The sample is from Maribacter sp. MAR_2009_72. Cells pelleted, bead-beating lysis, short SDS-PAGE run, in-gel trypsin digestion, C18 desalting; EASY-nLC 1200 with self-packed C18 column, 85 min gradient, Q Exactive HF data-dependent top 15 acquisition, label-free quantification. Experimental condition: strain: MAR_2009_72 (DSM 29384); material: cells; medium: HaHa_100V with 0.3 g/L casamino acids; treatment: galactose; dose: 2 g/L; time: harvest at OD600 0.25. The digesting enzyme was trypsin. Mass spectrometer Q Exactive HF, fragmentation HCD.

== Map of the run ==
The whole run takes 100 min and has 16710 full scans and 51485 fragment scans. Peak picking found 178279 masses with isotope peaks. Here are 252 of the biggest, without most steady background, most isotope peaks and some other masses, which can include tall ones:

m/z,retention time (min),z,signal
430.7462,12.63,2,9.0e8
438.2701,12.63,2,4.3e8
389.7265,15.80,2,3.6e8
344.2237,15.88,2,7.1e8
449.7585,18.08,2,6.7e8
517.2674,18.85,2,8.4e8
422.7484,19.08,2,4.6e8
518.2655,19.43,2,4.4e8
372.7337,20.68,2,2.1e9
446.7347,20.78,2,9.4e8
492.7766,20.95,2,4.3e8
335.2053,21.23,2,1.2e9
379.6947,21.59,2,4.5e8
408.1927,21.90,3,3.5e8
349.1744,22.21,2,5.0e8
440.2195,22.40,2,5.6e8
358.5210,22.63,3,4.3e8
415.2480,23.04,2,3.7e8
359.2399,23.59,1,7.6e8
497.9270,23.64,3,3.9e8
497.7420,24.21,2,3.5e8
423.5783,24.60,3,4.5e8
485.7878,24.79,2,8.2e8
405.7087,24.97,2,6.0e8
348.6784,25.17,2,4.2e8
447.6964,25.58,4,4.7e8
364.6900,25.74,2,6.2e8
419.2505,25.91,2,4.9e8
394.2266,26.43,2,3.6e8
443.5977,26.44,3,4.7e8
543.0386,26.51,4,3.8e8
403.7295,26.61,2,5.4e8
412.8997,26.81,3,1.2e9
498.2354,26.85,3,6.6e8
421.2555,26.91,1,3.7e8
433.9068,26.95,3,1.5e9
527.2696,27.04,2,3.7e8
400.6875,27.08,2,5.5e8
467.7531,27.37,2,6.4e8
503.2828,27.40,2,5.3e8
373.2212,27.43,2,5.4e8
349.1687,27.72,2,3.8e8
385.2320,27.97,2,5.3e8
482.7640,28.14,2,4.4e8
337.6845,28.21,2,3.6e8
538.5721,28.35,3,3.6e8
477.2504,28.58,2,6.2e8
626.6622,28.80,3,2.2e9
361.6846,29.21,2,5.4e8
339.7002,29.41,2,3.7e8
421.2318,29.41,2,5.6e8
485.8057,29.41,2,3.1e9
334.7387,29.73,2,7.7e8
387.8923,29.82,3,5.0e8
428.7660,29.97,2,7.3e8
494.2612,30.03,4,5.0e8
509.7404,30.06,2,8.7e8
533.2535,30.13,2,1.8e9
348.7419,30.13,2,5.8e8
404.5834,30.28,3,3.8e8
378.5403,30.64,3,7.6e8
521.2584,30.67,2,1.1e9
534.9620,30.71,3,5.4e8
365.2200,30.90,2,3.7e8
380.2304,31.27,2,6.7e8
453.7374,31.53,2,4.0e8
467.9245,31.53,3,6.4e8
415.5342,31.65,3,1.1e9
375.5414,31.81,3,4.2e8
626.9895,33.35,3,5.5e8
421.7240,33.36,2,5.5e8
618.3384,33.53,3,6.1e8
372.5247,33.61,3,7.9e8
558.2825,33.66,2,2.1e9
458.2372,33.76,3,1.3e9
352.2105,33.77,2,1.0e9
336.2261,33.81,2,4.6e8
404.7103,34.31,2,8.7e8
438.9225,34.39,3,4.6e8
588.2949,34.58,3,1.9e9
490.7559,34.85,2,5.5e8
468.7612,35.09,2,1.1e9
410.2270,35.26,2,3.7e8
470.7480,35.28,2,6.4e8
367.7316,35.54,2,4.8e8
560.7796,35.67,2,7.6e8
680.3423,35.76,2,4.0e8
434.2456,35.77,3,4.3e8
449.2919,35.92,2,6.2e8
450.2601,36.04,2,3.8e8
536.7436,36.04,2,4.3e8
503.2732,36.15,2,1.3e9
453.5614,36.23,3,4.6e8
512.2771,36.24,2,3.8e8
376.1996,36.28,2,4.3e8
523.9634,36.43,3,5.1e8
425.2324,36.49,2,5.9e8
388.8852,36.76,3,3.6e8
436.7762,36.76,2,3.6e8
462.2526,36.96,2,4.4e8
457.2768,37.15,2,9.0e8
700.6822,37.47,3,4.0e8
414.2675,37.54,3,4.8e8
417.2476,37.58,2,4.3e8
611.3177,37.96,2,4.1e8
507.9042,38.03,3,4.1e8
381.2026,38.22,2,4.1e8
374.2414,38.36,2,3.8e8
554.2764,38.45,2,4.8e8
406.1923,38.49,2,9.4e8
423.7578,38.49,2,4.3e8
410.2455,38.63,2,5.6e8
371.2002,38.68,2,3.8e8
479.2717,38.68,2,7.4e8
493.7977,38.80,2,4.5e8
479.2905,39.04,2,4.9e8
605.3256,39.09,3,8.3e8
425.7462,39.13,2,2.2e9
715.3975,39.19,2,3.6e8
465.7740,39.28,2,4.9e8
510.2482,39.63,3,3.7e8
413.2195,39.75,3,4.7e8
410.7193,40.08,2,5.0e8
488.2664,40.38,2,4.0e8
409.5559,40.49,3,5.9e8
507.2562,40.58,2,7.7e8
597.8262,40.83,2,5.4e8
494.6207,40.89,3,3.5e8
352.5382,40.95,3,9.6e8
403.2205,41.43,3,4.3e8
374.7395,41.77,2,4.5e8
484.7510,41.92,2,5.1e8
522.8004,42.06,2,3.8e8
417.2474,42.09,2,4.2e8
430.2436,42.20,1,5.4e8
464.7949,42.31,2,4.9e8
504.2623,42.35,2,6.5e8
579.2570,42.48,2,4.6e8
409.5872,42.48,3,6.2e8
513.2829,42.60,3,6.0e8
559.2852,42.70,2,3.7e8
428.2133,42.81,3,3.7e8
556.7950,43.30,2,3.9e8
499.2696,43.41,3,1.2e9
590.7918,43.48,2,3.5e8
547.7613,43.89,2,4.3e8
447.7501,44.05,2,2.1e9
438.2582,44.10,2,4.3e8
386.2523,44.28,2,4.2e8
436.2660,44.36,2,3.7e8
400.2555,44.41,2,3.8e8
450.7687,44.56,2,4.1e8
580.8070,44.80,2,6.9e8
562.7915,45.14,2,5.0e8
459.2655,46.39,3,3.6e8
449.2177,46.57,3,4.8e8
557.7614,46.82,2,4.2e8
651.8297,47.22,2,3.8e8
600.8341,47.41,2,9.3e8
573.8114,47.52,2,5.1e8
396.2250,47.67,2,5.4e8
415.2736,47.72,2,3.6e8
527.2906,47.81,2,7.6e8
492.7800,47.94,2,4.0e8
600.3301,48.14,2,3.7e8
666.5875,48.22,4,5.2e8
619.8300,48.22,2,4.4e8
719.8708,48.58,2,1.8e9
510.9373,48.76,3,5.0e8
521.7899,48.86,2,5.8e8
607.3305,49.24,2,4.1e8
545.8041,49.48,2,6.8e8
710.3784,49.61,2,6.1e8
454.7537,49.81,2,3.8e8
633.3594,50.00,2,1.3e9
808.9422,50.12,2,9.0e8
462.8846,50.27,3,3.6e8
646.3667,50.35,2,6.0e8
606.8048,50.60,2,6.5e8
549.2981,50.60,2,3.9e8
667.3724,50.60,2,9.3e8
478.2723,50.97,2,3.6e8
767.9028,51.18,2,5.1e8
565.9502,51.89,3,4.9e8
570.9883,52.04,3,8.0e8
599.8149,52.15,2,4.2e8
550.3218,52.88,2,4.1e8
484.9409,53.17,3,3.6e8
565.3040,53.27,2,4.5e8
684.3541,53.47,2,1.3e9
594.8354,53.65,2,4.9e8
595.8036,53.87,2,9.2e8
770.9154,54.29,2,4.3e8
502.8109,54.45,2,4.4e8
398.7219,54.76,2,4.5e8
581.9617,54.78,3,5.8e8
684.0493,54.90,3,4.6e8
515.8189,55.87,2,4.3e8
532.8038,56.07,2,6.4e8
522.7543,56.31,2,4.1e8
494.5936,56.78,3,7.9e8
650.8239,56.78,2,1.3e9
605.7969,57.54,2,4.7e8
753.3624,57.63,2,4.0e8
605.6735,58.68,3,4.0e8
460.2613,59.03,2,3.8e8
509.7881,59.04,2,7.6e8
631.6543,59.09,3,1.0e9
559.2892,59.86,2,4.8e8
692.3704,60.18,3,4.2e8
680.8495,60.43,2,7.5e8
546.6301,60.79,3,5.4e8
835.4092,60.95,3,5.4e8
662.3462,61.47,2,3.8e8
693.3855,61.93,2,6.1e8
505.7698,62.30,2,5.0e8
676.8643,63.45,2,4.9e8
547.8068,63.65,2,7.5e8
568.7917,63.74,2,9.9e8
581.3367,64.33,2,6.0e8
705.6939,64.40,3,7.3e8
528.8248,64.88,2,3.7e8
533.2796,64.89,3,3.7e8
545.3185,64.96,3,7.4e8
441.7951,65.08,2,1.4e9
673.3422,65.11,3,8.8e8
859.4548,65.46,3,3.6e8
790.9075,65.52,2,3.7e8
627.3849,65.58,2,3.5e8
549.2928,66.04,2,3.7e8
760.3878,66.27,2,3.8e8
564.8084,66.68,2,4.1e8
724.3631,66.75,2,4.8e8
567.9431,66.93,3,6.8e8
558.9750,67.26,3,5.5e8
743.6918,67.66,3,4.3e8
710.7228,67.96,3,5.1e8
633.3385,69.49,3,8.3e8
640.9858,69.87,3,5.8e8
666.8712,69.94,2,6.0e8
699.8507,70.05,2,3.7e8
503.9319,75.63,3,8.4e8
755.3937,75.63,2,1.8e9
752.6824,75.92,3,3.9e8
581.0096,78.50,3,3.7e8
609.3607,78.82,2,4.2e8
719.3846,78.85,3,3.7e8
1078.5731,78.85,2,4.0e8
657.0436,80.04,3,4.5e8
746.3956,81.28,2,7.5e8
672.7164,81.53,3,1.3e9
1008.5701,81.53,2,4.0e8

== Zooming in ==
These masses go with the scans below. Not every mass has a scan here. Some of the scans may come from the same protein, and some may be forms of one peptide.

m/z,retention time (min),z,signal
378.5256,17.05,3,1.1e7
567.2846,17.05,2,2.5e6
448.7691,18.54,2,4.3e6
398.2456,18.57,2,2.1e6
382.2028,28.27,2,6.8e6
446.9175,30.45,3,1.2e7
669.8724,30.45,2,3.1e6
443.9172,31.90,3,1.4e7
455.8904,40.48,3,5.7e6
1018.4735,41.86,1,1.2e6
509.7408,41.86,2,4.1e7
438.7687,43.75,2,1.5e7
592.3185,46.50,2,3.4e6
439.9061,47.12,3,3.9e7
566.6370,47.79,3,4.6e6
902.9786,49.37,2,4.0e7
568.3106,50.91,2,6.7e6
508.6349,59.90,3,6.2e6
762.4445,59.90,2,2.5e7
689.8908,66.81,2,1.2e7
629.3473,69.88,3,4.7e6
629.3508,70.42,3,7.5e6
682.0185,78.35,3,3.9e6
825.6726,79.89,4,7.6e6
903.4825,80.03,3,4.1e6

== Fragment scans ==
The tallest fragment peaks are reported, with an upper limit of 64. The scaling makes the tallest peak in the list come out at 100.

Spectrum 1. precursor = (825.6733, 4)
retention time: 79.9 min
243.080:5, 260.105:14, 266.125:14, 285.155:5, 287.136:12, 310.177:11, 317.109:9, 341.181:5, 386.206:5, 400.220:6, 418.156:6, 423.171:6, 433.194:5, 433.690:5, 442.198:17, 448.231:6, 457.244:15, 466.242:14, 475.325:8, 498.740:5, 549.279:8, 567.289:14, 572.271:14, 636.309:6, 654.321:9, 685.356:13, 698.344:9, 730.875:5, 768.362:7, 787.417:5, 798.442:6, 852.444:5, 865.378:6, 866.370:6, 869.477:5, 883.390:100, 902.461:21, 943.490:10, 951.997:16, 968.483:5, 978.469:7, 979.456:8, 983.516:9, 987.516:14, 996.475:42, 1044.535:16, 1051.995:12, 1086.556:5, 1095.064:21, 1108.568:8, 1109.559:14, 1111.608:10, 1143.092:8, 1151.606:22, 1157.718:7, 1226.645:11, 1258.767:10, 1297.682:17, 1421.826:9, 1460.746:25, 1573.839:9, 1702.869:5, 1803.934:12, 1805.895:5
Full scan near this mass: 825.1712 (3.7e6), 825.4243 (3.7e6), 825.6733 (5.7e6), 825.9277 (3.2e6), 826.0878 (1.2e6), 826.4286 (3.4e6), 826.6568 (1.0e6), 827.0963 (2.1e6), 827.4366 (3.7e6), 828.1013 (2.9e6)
Best hit: HQSLTSNDILTNAVTEIYADKNAIIDFYK via the M+2 peak
Probability correct: 99%
Marked peaks: 266.13: b2 | 285.16: internal NAV | 287.14: internal TNA | 310.18: y2 | 317.11: internal SND | 386.21: internal TNAV | 400.22: internal LTNA | 418.16: internal TSND | 433.19: b8-H2O^2 | 433.69: b8-NH3^2 | 442.20: b8^2 | 448.23: b4-H2O | 457.24: y3 | 466.24: b4 | 498.74: b9^2 | 549.28: b5-H2O | 567.29: b5 | 572.27: y4 | 636.31: b6-H2O | 654.32: b6 | 685.36: y5 | 698.34: b13^2 | 730.88: y12^2 | 768.36: b7 | 787.42: y13^2 | 798.44: y6 | 852.44: y7-NH3 | 865.38: b8-H2O | 866.37: b8-NH3 | 869.48: y7 | 883.39: b8 | 902.46: y15^2 | 943.49: y16-NH3^2 | 952.00: y16^2 | 968.48: a9 | 978.47: b9-H2O | 979.46: b9-NH3 | 983.52: y8 | 987.52: y17^2 | 996.48: b9 | 1044.54: y18^2 | 1086.56: y19-NH3^2 | 1095.06: y19^2 | 1109.56: b10 | 1111.61: y9 | 1143.09: y20-NH3^2 | 1151.61: y20^2 | 1226.65: y10 | 1297.68: y11 | 1460.75: y12 | 1573.84: y13 | 1702.87: y14

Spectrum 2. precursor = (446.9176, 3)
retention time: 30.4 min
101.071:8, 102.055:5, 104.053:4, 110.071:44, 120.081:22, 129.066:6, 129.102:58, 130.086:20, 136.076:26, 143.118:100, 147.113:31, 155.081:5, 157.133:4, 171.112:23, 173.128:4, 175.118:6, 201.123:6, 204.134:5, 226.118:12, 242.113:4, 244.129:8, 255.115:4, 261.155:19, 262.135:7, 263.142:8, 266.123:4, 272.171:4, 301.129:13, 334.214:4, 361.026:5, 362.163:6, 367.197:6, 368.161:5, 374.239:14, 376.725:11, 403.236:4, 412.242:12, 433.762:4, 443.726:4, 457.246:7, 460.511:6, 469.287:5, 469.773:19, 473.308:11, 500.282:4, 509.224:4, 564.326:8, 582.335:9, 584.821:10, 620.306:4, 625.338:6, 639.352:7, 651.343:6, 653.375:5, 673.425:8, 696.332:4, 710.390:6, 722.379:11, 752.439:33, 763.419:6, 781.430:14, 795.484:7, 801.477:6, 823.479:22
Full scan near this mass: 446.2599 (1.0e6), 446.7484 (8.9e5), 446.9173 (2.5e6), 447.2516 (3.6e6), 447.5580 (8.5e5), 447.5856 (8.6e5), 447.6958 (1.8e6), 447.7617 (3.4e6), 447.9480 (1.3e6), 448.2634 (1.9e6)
Best hit: GLTEHQSLVLNK
Probability correct: 99%
Marked peaks: 101.07: immonium Q | 102.06: immonium E | 110.07: immonium H | 129.10: y1-H2O | 130.09: y1-NH3 | 143.12: a2 | 147.11: y1 | 171.11: b2 | 173.13: internal SL-CO | 201.12: internal SL | 244.13: y2-NH3 | 261.16: y2 | 266.12: internal HQ | 374.24: y3 | 469.77: y8^2 | 473.31: y4 | 584.82: y10^2 | 673.43: y6 | 801.48: y7

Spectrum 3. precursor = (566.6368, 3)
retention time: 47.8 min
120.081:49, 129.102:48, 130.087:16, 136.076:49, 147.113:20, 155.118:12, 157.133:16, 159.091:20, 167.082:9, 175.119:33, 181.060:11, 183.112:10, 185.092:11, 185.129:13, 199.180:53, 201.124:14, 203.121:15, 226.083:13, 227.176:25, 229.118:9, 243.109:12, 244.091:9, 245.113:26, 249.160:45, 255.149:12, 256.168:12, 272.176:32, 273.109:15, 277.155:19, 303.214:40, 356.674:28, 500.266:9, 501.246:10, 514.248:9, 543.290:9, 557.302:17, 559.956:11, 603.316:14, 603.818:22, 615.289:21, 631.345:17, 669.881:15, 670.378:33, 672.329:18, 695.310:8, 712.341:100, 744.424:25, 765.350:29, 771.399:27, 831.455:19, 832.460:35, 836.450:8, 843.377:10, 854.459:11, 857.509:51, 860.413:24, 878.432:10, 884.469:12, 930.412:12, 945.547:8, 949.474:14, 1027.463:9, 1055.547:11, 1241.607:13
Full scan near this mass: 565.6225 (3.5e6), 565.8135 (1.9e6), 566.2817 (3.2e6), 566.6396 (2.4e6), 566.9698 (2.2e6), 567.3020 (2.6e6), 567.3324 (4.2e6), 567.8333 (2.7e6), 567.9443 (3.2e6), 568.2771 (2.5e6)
Best hit: IIVMDAGNIVETGTHK
Probability correct: 99%
From: ABC-type multidrug transport system, ATPase and permease component (SAMN05192545_2421, A0ABY0UNC7, Maribacter dokdonensis)
Marked peaks: 129.10: y1-H2O | 130.09: y1-NH3 | 147.11: y1 | 199.18: a2 | 227.18: b2 | 543.29: y5 | 672.33: y6 | 771.40: y7 | 884.47: y8 | 1055.55: y10 | 1241.61: y12

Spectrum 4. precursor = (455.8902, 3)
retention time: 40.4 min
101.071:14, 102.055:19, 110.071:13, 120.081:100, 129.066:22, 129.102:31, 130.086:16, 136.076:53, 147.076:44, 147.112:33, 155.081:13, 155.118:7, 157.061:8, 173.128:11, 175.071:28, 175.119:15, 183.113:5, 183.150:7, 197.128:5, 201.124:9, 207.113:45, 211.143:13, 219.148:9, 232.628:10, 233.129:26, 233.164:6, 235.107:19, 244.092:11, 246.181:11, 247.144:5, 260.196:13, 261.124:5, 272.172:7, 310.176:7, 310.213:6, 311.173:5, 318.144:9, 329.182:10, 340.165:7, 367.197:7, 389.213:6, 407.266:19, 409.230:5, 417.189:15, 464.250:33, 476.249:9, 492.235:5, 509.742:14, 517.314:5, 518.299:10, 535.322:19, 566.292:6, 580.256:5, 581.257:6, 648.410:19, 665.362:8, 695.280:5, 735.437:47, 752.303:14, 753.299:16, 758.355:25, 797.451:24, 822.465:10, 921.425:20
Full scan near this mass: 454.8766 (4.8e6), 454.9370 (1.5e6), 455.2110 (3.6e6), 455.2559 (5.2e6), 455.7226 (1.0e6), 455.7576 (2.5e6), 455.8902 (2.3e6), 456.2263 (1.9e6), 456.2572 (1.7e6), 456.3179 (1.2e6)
Best hit: SFLPYGYEHPR
Probability correct: 99%
Marked peaks: 102.06: immonium E | 110.07: immonium H | 120.08: immonium F | 136.08: immonium Y | 175.12: y1 | 207.11: a2 | 235.11: b2 | 261.12: y4-NH3^2 | 272.17: y2 | 318.14: internal PYG | 340.17: y8^3 | 409.23: y3 | 509.74: y8^2 | 566.29: y9^2 | 758.36: y6 | 921.43: y7
Likely also present: RMEYDGFPGYK/3 at m/z 454.88, with 147.11: y1 | 310.18: y2 | 367.20: y3 | 417.19: b3 | 464.25: y4 | 580.26: b4 | 695.28: b5 | 752.30: b6

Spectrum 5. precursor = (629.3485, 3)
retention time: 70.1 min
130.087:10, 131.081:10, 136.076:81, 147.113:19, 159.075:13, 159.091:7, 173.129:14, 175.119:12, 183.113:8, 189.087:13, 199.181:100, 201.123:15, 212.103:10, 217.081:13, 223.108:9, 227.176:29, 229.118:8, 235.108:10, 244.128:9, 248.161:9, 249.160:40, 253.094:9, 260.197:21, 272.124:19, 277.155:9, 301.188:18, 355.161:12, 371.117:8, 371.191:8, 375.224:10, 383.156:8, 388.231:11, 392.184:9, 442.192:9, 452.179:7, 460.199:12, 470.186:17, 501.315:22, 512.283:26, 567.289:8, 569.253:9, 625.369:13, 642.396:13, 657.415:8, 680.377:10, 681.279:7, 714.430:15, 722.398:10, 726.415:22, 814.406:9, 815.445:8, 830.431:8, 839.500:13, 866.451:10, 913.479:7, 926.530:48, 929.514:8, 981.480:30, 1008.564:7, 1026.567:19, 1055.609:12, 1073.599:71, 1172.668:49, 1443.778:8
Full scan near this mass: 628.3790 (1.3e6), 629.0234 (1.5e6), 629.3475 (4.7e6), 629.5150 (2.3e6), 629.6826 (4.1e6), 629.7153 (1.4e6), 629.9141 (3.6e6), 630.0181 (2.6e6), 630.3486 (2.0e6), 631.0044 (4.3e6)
Best hit: ILSEN[Deamidated]GVVFSLTLHDLK
Probability correct: 95%
Marked peaks: 130.09: y1-NH3 | 147.11: y1 | 173.13: internal LS-CO | 183.11: internal LS-H2O | 189.09: internal SE-CO | 199.18: a2 | 201.12: internal LS | 217.08: internal SE | 227.18: b2 | 229.12: internal DL | 235.11: internal FS | 253.09: internal HD | 260.20: y2 | 272.12: internal N[Deamidated]GV | 371.19: internal N[Deamidated]GVV | 375.22: y3 | 512.28: y4 | 625.37: y5 | 722.40: y13^2 | 726.42: y6 | 830.43: y15^2 | 839.50: y7 | 926.53: y8 | 1073.60: y9 | 1172.67: y10 | 1443.78: y13

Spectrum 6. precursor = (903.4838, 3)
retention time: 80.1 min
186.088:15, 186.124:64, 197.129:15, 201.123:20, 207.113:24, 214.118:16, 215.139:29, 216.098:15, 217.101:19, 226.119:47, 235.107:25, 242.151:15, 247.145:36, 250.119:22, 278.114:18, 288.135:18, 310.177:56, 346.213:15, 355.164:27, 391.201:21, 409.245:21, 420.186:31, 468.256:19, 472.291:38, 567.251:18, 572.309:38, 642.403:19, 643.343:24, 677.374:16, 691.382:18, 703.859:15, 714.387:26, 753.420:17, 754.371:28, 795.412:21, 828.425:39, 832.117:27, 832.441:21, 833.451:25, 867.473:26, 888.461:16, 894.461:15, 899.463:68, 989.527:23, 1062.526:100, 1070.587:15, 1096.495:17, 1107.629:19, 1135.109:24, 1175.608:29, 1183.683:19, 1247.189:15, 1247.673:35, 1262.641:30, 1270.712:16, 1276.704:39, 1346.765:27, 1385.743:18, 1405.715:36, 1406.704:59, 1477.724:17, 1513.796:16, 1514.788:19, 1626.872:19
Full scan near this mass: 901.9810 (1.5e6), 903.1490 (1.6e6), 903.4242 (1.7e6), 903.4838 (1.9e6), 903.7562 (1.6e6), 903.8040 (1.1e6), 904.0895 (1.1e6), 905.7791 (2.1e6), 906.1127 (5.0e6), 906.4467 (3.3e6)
Best hit: NVPQELSAQ[Deamidated]ILQDYLQIKDSIYK via the M+1 peak
Probability correct: 70%
Competing matches: NVPQELSAQILQDYLQIKDSIYK via the M+2 peak (15%); NVPQELSAQILQ[Deamidated]DYLQIKDSIYK via the M+1 peak (5%)
Marked peaks, assuming the first: 186.12: a2 | 214.12: b2 | 310.18: y2 | 753.42: y6 | 832.12: y21^3 | 1070.59: y18^2 | 1107.63: y9 | 1135.11: y19^2 | 1247.67: y21^2 | 1270.71: y10 | 1385.74: y11 | 1513.80: y12 | 1514.79: y12 M+1 | 1626.87: y13

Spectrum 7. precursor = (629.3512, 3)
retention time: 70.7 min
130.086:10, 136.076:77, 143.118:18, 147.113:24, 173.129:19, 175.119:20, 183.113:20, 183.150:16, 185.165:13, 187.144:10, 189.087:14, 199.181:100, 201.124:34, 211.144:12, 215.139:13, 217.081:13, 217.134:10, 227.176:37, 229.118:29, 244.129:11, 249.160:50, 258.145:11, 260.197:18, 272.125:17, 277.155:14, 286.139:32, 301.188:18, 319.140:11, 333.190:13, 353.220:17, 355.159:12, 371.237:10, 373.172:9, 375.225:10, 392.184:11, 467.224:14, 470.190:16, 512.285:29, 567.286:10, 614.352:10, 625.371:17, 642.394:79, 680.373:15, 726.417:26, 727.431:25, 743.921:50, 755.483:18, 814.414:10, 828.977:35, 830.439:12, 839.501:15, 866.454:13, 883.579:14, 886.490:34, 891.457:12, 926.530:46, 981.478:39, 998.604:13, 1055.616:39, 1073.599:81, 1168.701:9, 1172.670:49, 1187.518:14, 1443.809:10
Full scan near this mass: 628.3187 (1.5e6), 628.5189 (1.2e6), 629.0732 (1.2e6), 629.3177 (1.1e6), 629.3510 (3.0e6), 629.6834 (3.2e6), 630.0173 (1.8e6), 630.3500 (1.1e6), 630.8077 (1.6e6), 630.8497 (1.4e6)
Same precursor as scan 5. Shared peaks include scan 5's y4, y5, y6, y7, y8, y9, y10 and y15^2.
Best hit: ILSEN[Deamidated]GVVFSLTLHDLK
Probability correct: 70%
Competing matches: ILSENGVVFSLTLHDLK via the M+1 peak (20%)
Marked peaks, assuming the first: 130.09: y1-NH3 | 147.11: y1 | 199.18: a2 | 227.18: b2 | 260.20: y2 | 272.13: internal N[Deamidated]GV | 375.23: y3 | 467.22: internal TLHD | 512.29: y4 | 625.37: y5 | 726.42: y6 | 830.44: y15^2 | 839.50: y7 | 926.53: y8 | 1073.60: y9 | 1172.67: y10

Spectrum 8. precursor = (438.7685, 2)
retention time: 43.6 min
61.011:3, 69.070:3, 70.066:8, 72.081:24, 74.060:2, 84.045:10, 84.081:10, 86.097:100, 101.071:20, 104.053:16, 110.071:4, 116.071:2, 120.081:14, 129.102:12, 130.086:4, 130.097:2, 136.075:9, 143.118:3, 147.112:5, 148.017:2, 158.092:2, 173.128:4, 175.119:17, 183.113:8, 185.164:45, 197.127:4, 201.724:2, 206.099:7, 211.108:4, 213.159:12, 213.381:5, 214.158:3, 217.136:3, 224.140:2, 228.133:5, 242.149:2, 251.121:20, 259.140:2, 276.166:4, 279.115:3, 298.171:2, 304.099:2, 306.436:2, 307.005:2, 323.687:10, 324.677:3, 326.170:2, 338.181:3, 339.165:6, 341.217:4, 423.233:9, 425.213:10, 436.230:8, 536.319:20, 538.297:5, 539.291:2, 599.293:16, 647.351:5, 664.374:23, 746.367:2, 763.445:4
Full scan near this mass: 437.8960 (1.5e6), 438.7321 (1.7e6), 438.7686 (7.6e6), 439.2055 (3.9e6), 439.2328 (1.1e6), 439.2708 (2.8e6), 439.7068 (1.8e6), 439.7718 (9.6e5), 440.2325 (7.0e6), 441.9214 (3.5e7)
Best hit: IVQLFTR
Probability correct: 99%
From: ABC-type multidrug transport system, ATPase and permease component (SAMN05192545_2421, A0ABY0UNC7, Maribacter dokdonensis)
Marked peaks: 72.08: immonium V | 74.06: immonium T | 84.05: immonium Q-NH3 | 86.10: immonium L/I | 101.07: immonium Q | 120.08: immonium F | 158.09: y1-NH3 | 175.12: y1 | 185.16: a2 | 213.16: b2 | 228.13: internal VQ | 242.15: internal QL | 259.14: y2-NH3 | 276.17: y2 | 323.69: y5-H2O^2 | 341.22: b3 | 423.23: y3 | 536.32: y4 | 647.35: y5-NH3 | 664.37: y5 | 763.45: y6

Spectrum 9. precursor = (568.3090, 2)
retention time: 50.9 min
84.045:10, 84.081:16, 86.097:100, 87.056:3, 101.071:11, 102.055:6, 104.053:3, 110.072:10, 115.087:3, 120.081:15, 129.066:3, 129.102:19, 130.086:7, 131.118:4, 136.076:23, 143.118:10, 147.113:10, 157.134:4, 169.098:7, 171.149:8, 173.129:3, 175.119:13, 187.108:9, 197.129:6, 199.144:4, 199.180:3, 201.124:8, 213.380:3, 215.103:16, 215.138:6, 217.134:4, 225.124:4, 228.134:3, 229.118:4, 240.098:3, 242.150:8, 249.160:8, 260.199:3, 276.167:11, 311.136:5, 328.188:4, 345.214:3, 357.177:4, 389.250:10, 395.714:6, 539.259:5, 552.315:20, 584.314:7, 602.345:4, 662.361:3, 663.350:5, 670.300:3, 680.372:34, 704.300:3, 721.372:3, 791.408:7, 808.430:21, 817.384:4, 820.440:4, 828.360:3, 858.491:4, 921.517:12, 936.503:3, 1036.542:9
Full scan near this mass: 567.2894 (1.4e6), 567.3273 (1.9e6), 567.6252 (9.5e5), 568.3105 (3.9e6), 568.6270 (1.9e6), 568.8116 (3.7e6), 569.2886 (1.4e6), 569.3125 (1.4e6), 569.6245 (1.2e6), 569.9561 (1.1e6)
Best hit: VDLQQYITR
Probability correct: 99%
Marked peaks: 84.05: immonium Q-NH3 | 86.10: immonium L/I | 101.07: immonium Q | 136.08: immonium Y | 175.12: y1 | 187.11: a2 | 197.13: internal IT-H2O | 201.12: internal DL-CO | 215.10: b2 | 215.14: internal IT | 229.12: internal DL | 242.15: internal LQ | 276.17: y2 | 328.19: b3 | 357.18: internal DLQ | 389.25: y3 | 395.71: y6-H2O^2 | 552.32: y4 | 662.36: y5-H2O | 663.35: y5-NH3 | 680.37: y5 | 791.41: y6-NH3 | 808.43: y6 | 921.52: y7 | 1036.54: y8

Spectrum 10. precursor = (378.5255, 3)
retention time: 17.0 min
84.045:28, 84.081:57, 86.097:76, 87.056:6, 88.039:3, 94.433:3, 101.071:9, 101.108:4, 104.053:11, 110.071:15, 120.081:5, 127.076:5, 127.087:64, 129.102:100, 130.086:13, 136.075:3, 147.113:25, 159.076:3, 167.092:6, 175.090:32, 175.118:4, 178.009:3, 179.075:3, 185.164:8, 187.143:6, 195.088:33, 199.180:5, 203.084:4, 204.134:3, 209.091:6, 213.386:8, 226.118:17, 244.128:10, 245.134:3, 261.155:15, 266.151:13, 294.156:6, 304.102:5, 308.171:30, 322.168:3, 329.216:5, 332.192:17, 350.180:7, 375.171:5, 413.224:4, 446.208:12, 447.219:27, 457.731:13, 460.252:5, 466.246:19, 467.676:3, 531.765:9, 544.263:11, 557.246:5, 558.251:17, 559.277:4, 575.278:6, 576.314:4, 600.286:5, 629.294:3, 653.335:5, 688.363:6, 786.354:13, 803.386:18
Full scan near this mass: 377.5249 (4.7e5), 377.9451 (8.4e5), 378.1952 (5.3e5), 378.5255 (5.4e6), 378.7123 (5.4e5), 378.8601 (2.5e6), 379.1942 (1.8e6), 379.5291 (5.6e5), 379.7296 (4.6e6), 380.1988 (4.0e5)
Best hit: AMKDLQDANK
Probability correct: 99%
Marked peaks: 84.05: immonium Q-NH3 | 84.08: immonium K-NH3 | 86.10: immonium L/I | 87.06: immonium N | 88.04: immonium D | 101.07: immonium Q | 101.11: immonium K | 104.05: immonium M | 129.10: y1-H2O | 130.09: y1-NH3 | 147.11: y1 | 175.09: a2 | 203.08: b2 | 244.13: y2-NH3 | 261.16: y2 | 332.19: y3 | 375.17: internal MKD | 446.21: b4 | 447.22: y4 | 457.73: y8-NH3^2 | 466.25: y8^2 | 531.77: y9^2 | 558.25: y5-NH3 | 575.28: y5 | 688.36: y6 | 803.39: y7

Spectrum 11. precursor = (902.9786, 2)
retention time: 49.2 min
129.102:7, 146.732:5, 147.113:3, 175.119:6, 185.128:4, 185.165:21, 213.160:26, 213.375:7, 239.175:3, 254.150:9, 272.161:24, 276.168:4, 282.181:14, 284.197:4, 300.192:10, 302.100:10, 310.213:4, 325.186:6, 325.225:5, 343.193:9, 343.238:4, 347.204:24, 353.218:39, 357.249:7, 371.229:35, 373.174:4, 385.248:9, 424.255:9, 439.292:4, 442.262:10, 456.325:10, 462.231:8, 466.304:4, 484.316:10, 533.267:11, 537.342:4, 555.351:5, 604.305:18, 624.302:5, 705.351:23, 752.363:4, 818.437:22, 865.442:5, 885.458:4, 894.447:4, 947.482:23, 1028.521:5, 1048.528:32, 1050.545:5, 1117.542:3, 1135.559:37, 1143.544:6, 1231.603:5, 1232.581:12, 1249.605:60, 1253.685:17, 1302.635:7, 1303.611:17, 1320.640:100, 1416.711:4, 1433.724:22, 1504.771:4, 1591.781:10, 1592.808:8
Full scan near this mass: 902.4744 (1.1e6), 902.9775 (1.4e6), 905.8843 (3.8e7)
Best hit: no peptide assigned
Seems to contain ions of: VLSAIANSTELTAADATR/2 at m/z 902.48, with 175.12: y1 | 213.16: b2 | 276.17: y2 | 300.19: b3 | 347.20: y3 | 371.23: b4 | 462.23: y4 | 484.32: b5 | 533.27: y5 | 555.35: b6 | 604.31: y6 | 705.35: y7 | 818.44: y8 | 947.48: y9 | 1048.53: y10 | 1135.56: y11 | 1249.61: y12 | 1320.64: y13 | 1433.72: y14

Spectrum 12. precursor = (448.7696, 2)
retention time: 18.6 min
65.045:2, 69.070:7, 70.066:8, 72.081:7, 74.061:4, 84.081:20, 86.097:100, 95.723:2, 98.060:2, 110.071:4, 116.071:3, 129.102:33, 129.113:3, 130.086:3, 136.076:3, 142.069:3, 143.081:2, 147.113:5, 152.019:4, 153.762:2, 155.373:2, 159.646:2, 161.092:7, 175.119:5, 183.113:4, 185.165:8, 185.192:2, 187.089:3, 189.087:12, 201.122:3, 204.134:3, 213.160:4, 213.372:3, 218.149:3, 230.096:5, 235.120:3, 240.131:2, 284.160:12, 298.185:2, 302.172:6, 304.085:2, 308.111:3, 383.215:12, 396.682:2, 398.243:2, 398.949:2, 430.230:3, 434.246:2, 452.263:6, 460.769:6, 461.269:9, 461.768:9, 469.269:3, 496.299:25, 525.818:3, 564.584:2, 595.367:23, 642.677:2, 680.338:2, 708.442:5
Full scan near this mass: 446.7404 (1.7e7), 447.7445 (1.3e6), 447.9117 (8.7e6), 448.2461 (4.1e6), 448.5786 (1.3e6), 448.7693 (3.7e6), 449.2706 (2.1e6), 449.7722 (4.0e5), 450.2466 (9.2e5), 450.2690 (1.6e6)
Best hit: TSIVIAHR
Probability correct: 99%
From: ABC-type multidrug transport system, ATPase and permease component (SAMN05192545_2421, A0ABY0UNC7, Maribacter dokdonensis)
Marked peaks: 72.08: immonium V | 74.06: a1 | 86.10: immonium L/I | 110.07: immonium H | 129.11: immonium R | 161.09: a2 | 175.12: y1 | 183.11: internal SI-H2O | 185.17: internal IV-CO | 189.09: b2 | 201.12: internal SI | 213.16: internal IV | 284.16: b3-H2O | 298.19: y5^2 | 302.17: b3 | 383.22: y3 | 398.24: y7^2 | 496.30: y4 | 595.37: y5 | 708.44: y6

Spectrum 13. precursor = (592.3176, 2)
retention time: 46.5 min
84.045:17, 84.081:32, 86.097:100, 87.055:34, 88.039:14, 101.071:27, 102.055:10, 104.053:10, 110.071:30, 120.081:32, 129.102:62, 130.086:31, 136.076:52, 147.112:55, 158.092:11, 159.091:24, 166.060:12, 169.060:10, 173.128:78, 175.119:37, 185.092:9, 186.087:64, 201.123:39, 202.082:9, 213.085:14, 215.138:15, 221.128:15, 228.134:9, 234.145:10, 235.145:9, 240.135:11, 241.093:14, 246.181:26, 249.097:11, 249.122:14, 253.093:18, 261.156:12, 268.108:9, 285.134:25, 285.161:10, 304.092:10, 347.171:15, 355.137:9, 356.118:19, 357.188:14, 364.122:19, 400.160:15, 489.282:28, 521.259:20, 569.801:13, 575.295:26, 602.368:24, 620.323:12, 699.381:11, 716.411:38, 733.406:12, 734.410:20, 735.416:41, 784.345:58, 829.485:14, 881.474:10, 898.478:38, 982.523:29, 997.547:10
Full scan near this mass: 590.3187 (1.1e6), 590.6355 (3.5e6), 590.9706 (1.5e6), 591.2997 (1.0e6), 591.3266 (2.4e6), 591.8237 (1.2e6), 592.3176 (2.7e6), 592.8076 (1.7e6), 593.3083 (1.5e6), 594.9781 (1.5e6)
Best hit: ANVYYNLGIR via the M+1 peak
Probability correct: 80%
Competing matches: something else (20%)
Marked peaks: 86.10: immonium L/I | 87.06: immonium N | 136.08: immonium Y | 158.09: a2 | 169.06: b2-NH3 | 175.12: y1 | 186.09: b2 | 735.42: y6 | 898.48: y7 | 997.55: y8

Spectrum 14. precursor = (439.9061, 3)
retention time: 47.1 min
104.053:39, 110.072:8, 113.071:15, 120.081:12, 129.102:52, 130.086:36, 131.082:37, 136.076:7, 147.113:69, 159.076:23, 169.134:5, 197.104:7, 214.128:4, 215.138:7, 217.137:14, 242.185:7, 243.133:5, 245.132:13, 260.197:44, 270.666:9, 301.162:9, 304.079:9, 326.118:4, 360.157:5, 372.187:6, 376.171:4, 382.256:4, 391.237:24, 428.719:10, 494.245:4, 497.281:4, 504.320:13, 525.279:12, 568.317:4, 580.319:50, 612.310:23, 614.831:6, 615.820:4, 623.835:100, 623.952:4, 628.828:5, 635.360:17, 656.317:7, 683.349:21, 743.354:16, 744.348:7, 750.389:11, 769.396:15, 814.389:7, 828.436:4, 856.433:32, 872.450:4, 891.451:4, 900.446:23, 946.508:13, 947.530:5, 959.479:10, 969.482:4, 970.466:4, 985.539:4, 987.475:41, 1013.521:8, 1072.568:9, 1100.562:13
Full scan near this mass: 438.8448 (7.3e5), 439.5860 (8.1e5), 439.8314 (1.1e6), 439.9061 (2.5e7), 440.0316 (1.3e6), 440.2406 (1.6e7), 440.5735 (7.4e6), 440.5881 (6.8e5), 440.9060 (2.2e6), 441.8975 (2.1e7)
Best hit: ASGRPVDMLMLK
Probability correct: 99%
Marked peaks: 104.05: immonium M | 129.10: y1-H2O | 130.09: y1-NH3 | 131.08: a2 | 147.11: y1 | 159.08: b2 | 214.13: internal GR | 217.14: internal ML-CO | 242.19: y2-H2O | 245.13: internal ML | 260.20: y2 | 301.16: internal SGR | 360.16: internal DML | 376.17: internal MLM | 391.24: y3 | 504.32: y4 | 568.32: b6 | 580.32: y10^2 | 614.83: y11-H2O^2 | 623.84: y11^2 | 635.36: y5 | 683.35: b7 | 750.39: y6 | 814.39: b8 | 946.51: y8

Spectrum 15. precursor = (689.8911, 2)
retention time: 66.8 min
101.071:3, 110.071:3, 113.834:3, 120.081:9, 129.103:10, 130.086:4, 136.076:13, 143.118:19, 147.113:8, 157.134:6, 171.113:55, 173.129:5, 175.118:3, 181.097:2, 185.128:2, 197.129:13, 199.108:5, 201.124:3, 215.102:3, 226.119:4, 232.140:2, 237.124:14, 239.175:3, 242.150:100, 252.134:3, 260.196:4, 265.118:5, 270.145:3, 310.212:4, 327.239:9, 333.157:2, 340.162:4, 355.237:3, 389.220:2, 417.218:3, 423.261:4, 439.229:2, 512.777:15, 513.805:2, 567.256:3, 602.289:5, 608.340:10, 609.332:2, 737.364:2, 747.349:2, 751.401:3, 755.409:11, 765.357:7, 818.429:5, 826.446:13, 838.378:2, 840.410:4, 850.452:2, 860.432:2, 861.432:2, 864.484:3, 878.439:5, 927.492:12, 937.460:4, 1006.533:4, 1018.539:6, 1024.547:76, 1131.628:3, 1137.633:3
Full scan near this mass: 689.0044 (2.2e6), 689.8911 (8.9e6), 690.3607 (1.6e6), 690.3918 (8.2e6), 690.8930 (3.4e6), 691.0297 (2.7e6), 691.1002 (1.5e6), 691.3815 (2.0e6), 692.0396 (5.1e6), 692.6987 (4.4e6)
Best hit: GLALPTAFGQYLK
Probability correct: 99%
Marked peaks: 101.07: immonium Q | 120.08: immonium F | 129.10: y1-H2O | 130.09: y1-NH3 | 136.08: immonium Y | 143.12: a2 | 147.11: y1 | 157.13: internal LA-CO | 171.11: b2 | 181.10: internal PT-H2O | 185.13: internal LA | 199.11: internal PT | 242.15: b3 | 252.13: internal PTA-H2O | 260.20: y2 | 270.15: internal PTA | 327.24: a4 | 333.16: internal FGQ | 355.24: b4 | 423.26: y3 | 512.78: y9^2 | 602.29: internal PTAFGQ | 608.34: y5 | 755.41: y6 | 826.45: y7 | 927.49: y8 | 1006.53: y9-H2O | 1024.55: y9 | 1137.63: y10

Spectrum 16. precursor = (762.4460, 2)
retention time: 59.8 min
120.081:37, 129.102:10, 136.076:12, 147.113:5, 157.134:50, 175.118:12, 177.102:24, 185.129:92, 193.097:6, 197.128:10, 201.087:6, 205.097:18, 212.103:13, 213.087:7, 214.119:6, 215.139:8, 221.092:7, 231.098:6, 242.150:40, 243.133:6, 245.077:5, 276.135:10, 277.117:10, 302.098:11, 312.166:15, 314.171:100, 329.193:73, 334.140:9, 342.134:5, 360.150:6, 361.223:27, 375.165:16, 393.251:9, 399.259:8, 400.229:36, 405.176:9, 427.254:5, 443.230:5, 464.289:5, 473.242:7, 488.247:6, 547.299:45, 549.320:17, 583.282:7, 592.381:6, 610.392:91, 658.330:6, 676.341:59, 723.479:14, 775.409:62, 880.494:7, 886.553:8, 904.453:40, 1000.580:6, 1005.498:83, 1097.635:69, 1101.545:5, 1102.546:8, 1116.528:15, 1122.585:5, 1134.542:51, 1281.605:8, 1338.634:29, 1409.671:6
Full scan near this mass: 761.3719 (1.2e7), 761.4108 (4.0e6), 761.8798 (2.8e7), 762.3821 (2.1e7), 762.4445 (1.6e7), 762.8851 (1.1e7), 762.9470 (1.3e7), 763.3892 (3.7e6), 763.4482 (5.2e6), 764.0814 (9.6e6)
Best hit: LAEIPNYLPPVVAK
Probability correct: 99%
Marked peaks: 129.10: y1-H2O | 136.08: immonium Y | 147.11: y1 | 157.13: a2 | 185.13: b2 | 314.17: b3 | 375.17: internal PNY | 393.25: internal PPVV | 399.26: y4-NH3 | 427.25: b4 | 464.29: internal PPVVA | 488.25: internal IPNY | 549.32: y10^2 | 610.39: y6 | 723.48: y7 | 1000.58: y9 | 1097.64: y10
Likely also present: LAGFETEVEFAPGR/2 at m/z 761.88, with 175.12: y1 | 242.15: b3 | 329.19: y3 | 400.23: y4 | 547.30: y5 | 676.34: y6 | 775.41: y7 | 904.45: y8 | 1005.50: y9 | 1134.54: y10 | 1281.61: y11 | 1338.63: y12 | 1409.67: y13

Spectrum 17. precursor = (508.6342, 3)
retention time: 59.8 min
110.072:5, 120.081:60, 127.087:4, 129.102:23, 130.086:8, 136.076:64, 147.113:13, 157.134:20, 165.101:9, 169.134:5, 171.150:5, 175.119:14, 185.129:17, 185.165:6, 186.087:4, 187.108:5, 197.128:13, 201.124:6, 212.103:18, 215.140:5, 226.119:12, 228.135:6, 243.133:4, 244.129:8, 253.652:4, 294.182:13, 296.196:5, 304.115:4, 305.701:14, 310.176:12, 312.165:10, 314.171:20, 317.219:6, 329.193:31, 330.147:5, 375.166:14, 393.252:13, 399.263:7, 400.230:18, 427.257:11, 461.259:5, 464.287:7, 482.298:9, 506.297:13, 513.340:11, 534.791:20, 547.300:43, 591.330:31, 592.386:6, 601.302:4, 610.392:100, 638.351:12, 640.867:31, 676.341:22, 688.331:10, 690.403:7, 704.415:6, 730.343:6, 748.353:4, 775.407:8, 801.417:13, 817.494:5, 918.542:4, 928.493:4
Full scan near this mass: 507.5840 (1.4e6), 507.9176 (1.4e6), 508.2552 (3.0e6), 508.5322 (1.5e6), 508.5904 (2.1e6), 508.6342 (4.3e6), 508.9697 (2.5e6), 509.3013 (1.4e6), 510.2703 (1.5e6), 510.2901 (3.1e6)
The same neutral mass as scan 16, in a different charge state and at about the same time. The peaks in common include that scan's b2, b3, b4, y1 and y6.
Best hit: LAEIPNYLPPVVAK
Probability correct: 99%
Marked peaks: 129.10: y1-H2O | 130.09: y1-NH3 | 136.08: immonium Y | 147.11: y1 | 157.13: a2 | 185.13: b2 | 201.12: y2-NH3 | 294.18: internal PPV | 296.20: internal PVV | 305.70: y6^2 | 314.17: b3 | 317.22: y3 | 375.17: internal PNY | 393.25: internal PPVV | 399.26: y4-NH3 | 427.26: b4 | 464.29: internal PPVVA | 506.30: b5-H2O | 513.34: y5 | 610.39: y6 | 638.35: b6 | 801.42: b7
Likely also present: LAGFETEVEFAPGR/3 at m/z 508.26, with 175.12: y1 | 329.19: y3 | 400.23: y4 | 547.30: y5 | 676.34: y6 | 748.35: b7 | 775.41: y7

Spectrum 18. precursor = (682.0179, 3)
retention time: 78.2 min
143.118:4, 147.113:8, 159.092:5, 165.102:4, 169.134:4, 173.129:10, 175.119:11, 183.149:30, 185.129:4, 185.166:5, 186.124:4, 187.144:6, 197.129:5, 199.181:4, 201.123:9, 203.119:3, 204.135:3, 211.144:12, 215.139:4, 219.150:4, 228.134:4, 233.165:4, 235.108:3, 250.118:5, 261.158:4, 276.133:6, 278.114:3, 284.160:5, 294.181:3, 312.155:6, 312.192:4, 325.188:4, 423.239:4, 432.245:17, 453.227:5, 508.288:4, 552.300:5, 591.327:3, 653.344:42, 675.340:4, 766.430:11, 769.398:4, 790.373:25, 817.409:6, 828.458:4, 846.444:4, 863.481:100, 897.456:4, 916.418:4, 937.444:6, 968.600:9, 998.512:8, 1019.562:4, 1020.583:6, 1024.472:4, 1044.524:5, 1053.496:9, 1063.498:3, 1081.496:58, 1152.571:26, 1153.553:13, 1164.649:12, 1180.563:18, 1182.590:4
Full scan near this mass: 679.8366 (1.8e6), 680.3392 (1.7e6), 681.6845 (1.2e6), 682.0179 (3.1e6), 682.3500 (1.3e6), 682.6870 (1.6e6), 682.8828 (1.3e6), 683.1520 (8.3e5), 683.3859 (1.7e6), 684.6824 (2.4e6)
Best hit: IREEFDFSGVPITVFMR via the M+1 peak
Probability correct: 99%
Marked peaks: 169.13: internal VP-CO | 173.13: internal TV-CO | 175.12: y1 | 183.15: internal PI-CO | 187.14: internal IT-CO | 197.13: internal VP | 201.12: internal TV | 211.14: internal PI | 215.14: internal IT | 235.11: internal FS | 294.18: internal PIT-H2O | 312.19: internal PIT | 423.24: y7-H2O^2 | 432.25: y7^2 | 453.23: y3 | 552.30: y4 | 653.34: y5 | 675.34: b5 | 766.43: y6 | 790.37: b6 | 863.48: y7 | 937.44: b7 | 1019.56: y9 | 1024.47: b8 | 1053.50: a9 | 1081.50: b9 | 1152.57: a10 | 1180.56: b10

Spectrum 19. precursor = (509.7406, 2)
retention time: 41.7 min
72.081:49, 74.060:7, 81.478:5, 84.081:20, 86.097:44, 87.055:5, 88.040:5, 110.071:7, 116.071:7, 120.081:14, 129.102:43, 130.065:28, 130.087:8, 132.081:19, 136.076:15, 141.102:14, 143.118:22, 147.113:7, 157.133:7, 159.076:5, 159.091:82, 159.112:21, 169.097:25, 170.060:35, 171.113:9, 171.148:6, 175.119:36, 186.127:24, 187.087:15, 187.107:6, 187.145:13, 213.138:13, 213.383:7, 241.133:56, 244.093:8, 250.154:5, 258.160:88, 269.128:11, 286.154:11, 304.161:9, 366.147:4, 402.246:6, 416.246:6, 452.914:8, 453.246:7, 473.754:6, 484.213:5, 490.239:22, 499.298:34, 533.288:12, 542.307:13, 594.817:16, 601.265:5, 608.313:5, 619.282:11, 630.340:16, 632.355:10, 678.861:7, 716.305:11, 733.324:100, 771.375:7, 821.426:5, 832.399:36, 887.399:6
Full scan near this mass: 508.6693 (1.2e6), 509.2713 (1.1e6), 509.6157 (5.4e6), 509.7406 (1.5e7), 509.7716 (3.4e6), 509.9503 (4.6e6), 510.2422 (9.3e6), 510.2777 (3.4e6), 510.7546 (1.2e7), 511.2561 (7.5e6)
Best hit: WVNEWER
Probability correct: 99%
Marked peaks: 72.08: immonium V | 87.06: immonium N | 159.09: immonium W | 175.12: y1 | 258.16: a2 | 286.15: b2 | 304.16: y2 | 490.24: y3 | 601.27: y4-H2O | 619.28: y4 | 716.31: y5-NH3 | 733.32: y5 | 832.40: y6

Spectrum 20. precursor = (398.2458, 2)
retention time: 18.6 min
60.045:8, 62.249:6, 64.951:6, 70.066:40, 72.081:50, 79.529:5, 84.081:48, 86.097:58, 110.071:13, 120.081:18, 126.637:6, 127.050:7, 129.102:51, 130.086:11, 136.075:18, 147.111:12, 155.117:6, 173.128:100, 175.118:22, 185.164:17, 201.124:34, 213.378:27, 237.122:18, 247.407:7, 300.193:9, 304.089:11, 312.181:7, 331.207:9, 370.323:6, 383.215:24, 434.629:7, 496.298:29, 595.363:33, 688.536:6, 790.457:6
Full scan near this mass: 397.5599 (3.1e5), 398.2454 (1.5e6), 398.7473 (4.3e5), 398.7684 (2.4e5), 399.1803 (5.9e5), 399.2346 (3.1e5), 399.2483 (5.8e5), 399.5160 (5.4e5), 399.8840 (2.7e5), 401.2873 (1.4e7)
Relative to scan 12, this peptide measures about 101.05 Da lighter. The peaks in common include scan 12's y1, y3, y4 and y5. Moved by the same mass: scan 12's b3 to 201.12 (b2 here).
Best hit: SIVIAHR
Probability correct: 95%
From: ABC-type multidrug transport system, ATPase and permease component (SAMN05192545_2421, A0ABY0UNC7, Maribacter dokdonensis)
Marked peaks: 60.05: a1 | 72.08: immonium V | 86.10: immonium L/I | 110.07: immonium H | 173.13: a2 | 175.12: y1 | 201.12: b2 | 300.19: b3 | 312.18: y2 | 383.22: y3 | 496.30: y4 | 595.36: y5

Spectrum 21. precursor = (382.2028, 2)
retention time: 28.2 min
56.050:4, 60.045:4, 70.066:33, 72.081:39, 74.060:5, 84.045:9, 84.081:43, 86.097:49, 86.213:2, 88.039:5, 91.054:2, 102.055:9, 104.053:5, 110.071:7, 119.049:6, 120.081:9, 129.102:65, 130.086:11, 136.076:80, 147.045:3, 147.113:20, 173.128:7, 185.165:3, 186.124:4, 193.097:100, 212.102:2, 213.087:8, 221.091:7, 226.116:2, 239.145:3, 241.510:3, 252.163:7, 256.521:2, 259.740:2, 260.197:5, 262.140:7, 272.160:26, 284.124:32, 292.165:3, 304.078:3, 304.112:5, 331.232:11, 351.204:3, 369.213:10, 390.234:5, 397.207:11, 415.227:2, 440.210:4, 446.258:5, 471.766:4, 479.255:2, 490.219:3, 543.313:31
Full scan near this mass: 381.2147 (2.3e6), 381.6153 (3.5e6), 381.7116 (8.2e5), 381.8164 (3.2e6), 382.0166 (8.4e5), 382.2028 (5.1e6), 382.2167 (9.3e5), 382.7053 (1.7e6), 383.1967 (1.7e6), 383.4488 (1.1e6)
Best hit: GYPDALK
Probability correct: 98%
Marked peaks: 70.07: immonium P | 84.08: immonium K-NH3 | 86.10: immonium L/I | 88.04: immonium D | 129.10: y1-H2O | 130.09: y1-NH3 | 136.08: immonium Y | 147.11: y1 | 193.10: a2 | 213.09: internal PD | 221.09: b2 | 260.20: y2 | 272.16: y5^2 | 284.12: internal PDA | 331.23: y3 | 397.21: internal PDAL | 446.26: y4 | 543.31: y5

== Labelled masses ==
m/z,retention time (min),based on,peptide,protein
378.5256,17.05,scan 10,AMKDLQDANK,-
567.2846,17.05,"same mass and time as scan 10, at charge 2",AMKDLQDANK,-
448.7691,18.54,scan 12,TSIVIAHR,"ABC-type multidrug transport system, ATPase and permease component (A0ABY0UNC7)"
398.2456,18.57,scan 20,SIVIAHR,"ABC-type multidrug transport system, ATPase and permease component (A0ABY0UNC7)"
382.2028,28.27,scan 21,GYPDALK,-
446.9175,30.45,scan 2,GLTEHQSLVLNK,-
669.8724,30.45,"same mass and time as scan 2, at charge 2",GLTEHQSLVLNK,-
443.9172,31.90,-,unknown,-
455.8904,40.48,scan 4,SFLPYGYEHPR,-
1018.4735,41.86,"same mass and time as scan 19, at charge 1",WVNEWER,-
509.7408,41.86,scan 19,WVNEWER,-
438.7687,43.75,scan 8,IVQLFTR,"ABC-type multidrug transport system, ATPase and permease component (A0ABY0UNC7)"
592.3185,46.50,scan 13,ANVYYNLGIR via the M+1 peak (uncertain),-
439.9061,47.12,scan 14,ASGRPVDMLMLK,-
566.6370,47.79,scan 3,IIVMDAGNIVETGTHK,"ABC-type multidrug transport system, ATPase and permease component (A0ABY0UNC7)"
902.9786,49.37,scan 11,unknown,-
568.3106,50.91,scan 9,VDLQQYITR,-
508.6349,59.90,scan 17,LAEIPNYLPPVVAK,-
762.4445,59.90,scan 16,LAEIPNYLPPVVAK,-
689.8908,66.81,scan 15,GLALPTAFGQYLK,-
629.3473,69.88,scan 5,ILSEN[Deamidated]GVVFSLTLHDLK,-
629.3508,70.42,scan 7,ILSEN[Deamidated]GVVFSLTLHDLK (uncertain),-
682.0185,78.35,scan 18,IREEFDFSGVPITVFMR via the M+1 peak,-
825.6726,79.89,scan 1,HQSLTSNDILTNAVTEIYADKNAIIDFYK via the M+2 peak,-
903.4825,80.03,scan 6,NVPQELSAQ[Deamidated]ILQDYLQIKDSIYK via the M+1 peak (uncertain),-

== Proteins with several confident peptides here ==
- Scans 3, 8, 12 and 20: 4 peptides of ABC-type multidrug transport system, ATPase and permease component (SAMN05192545_2421, A0ABY0UNC7, Maribacter dokdonensis). These scans cover residues 217-223, 533-540 and 550-565 of its 588 residues.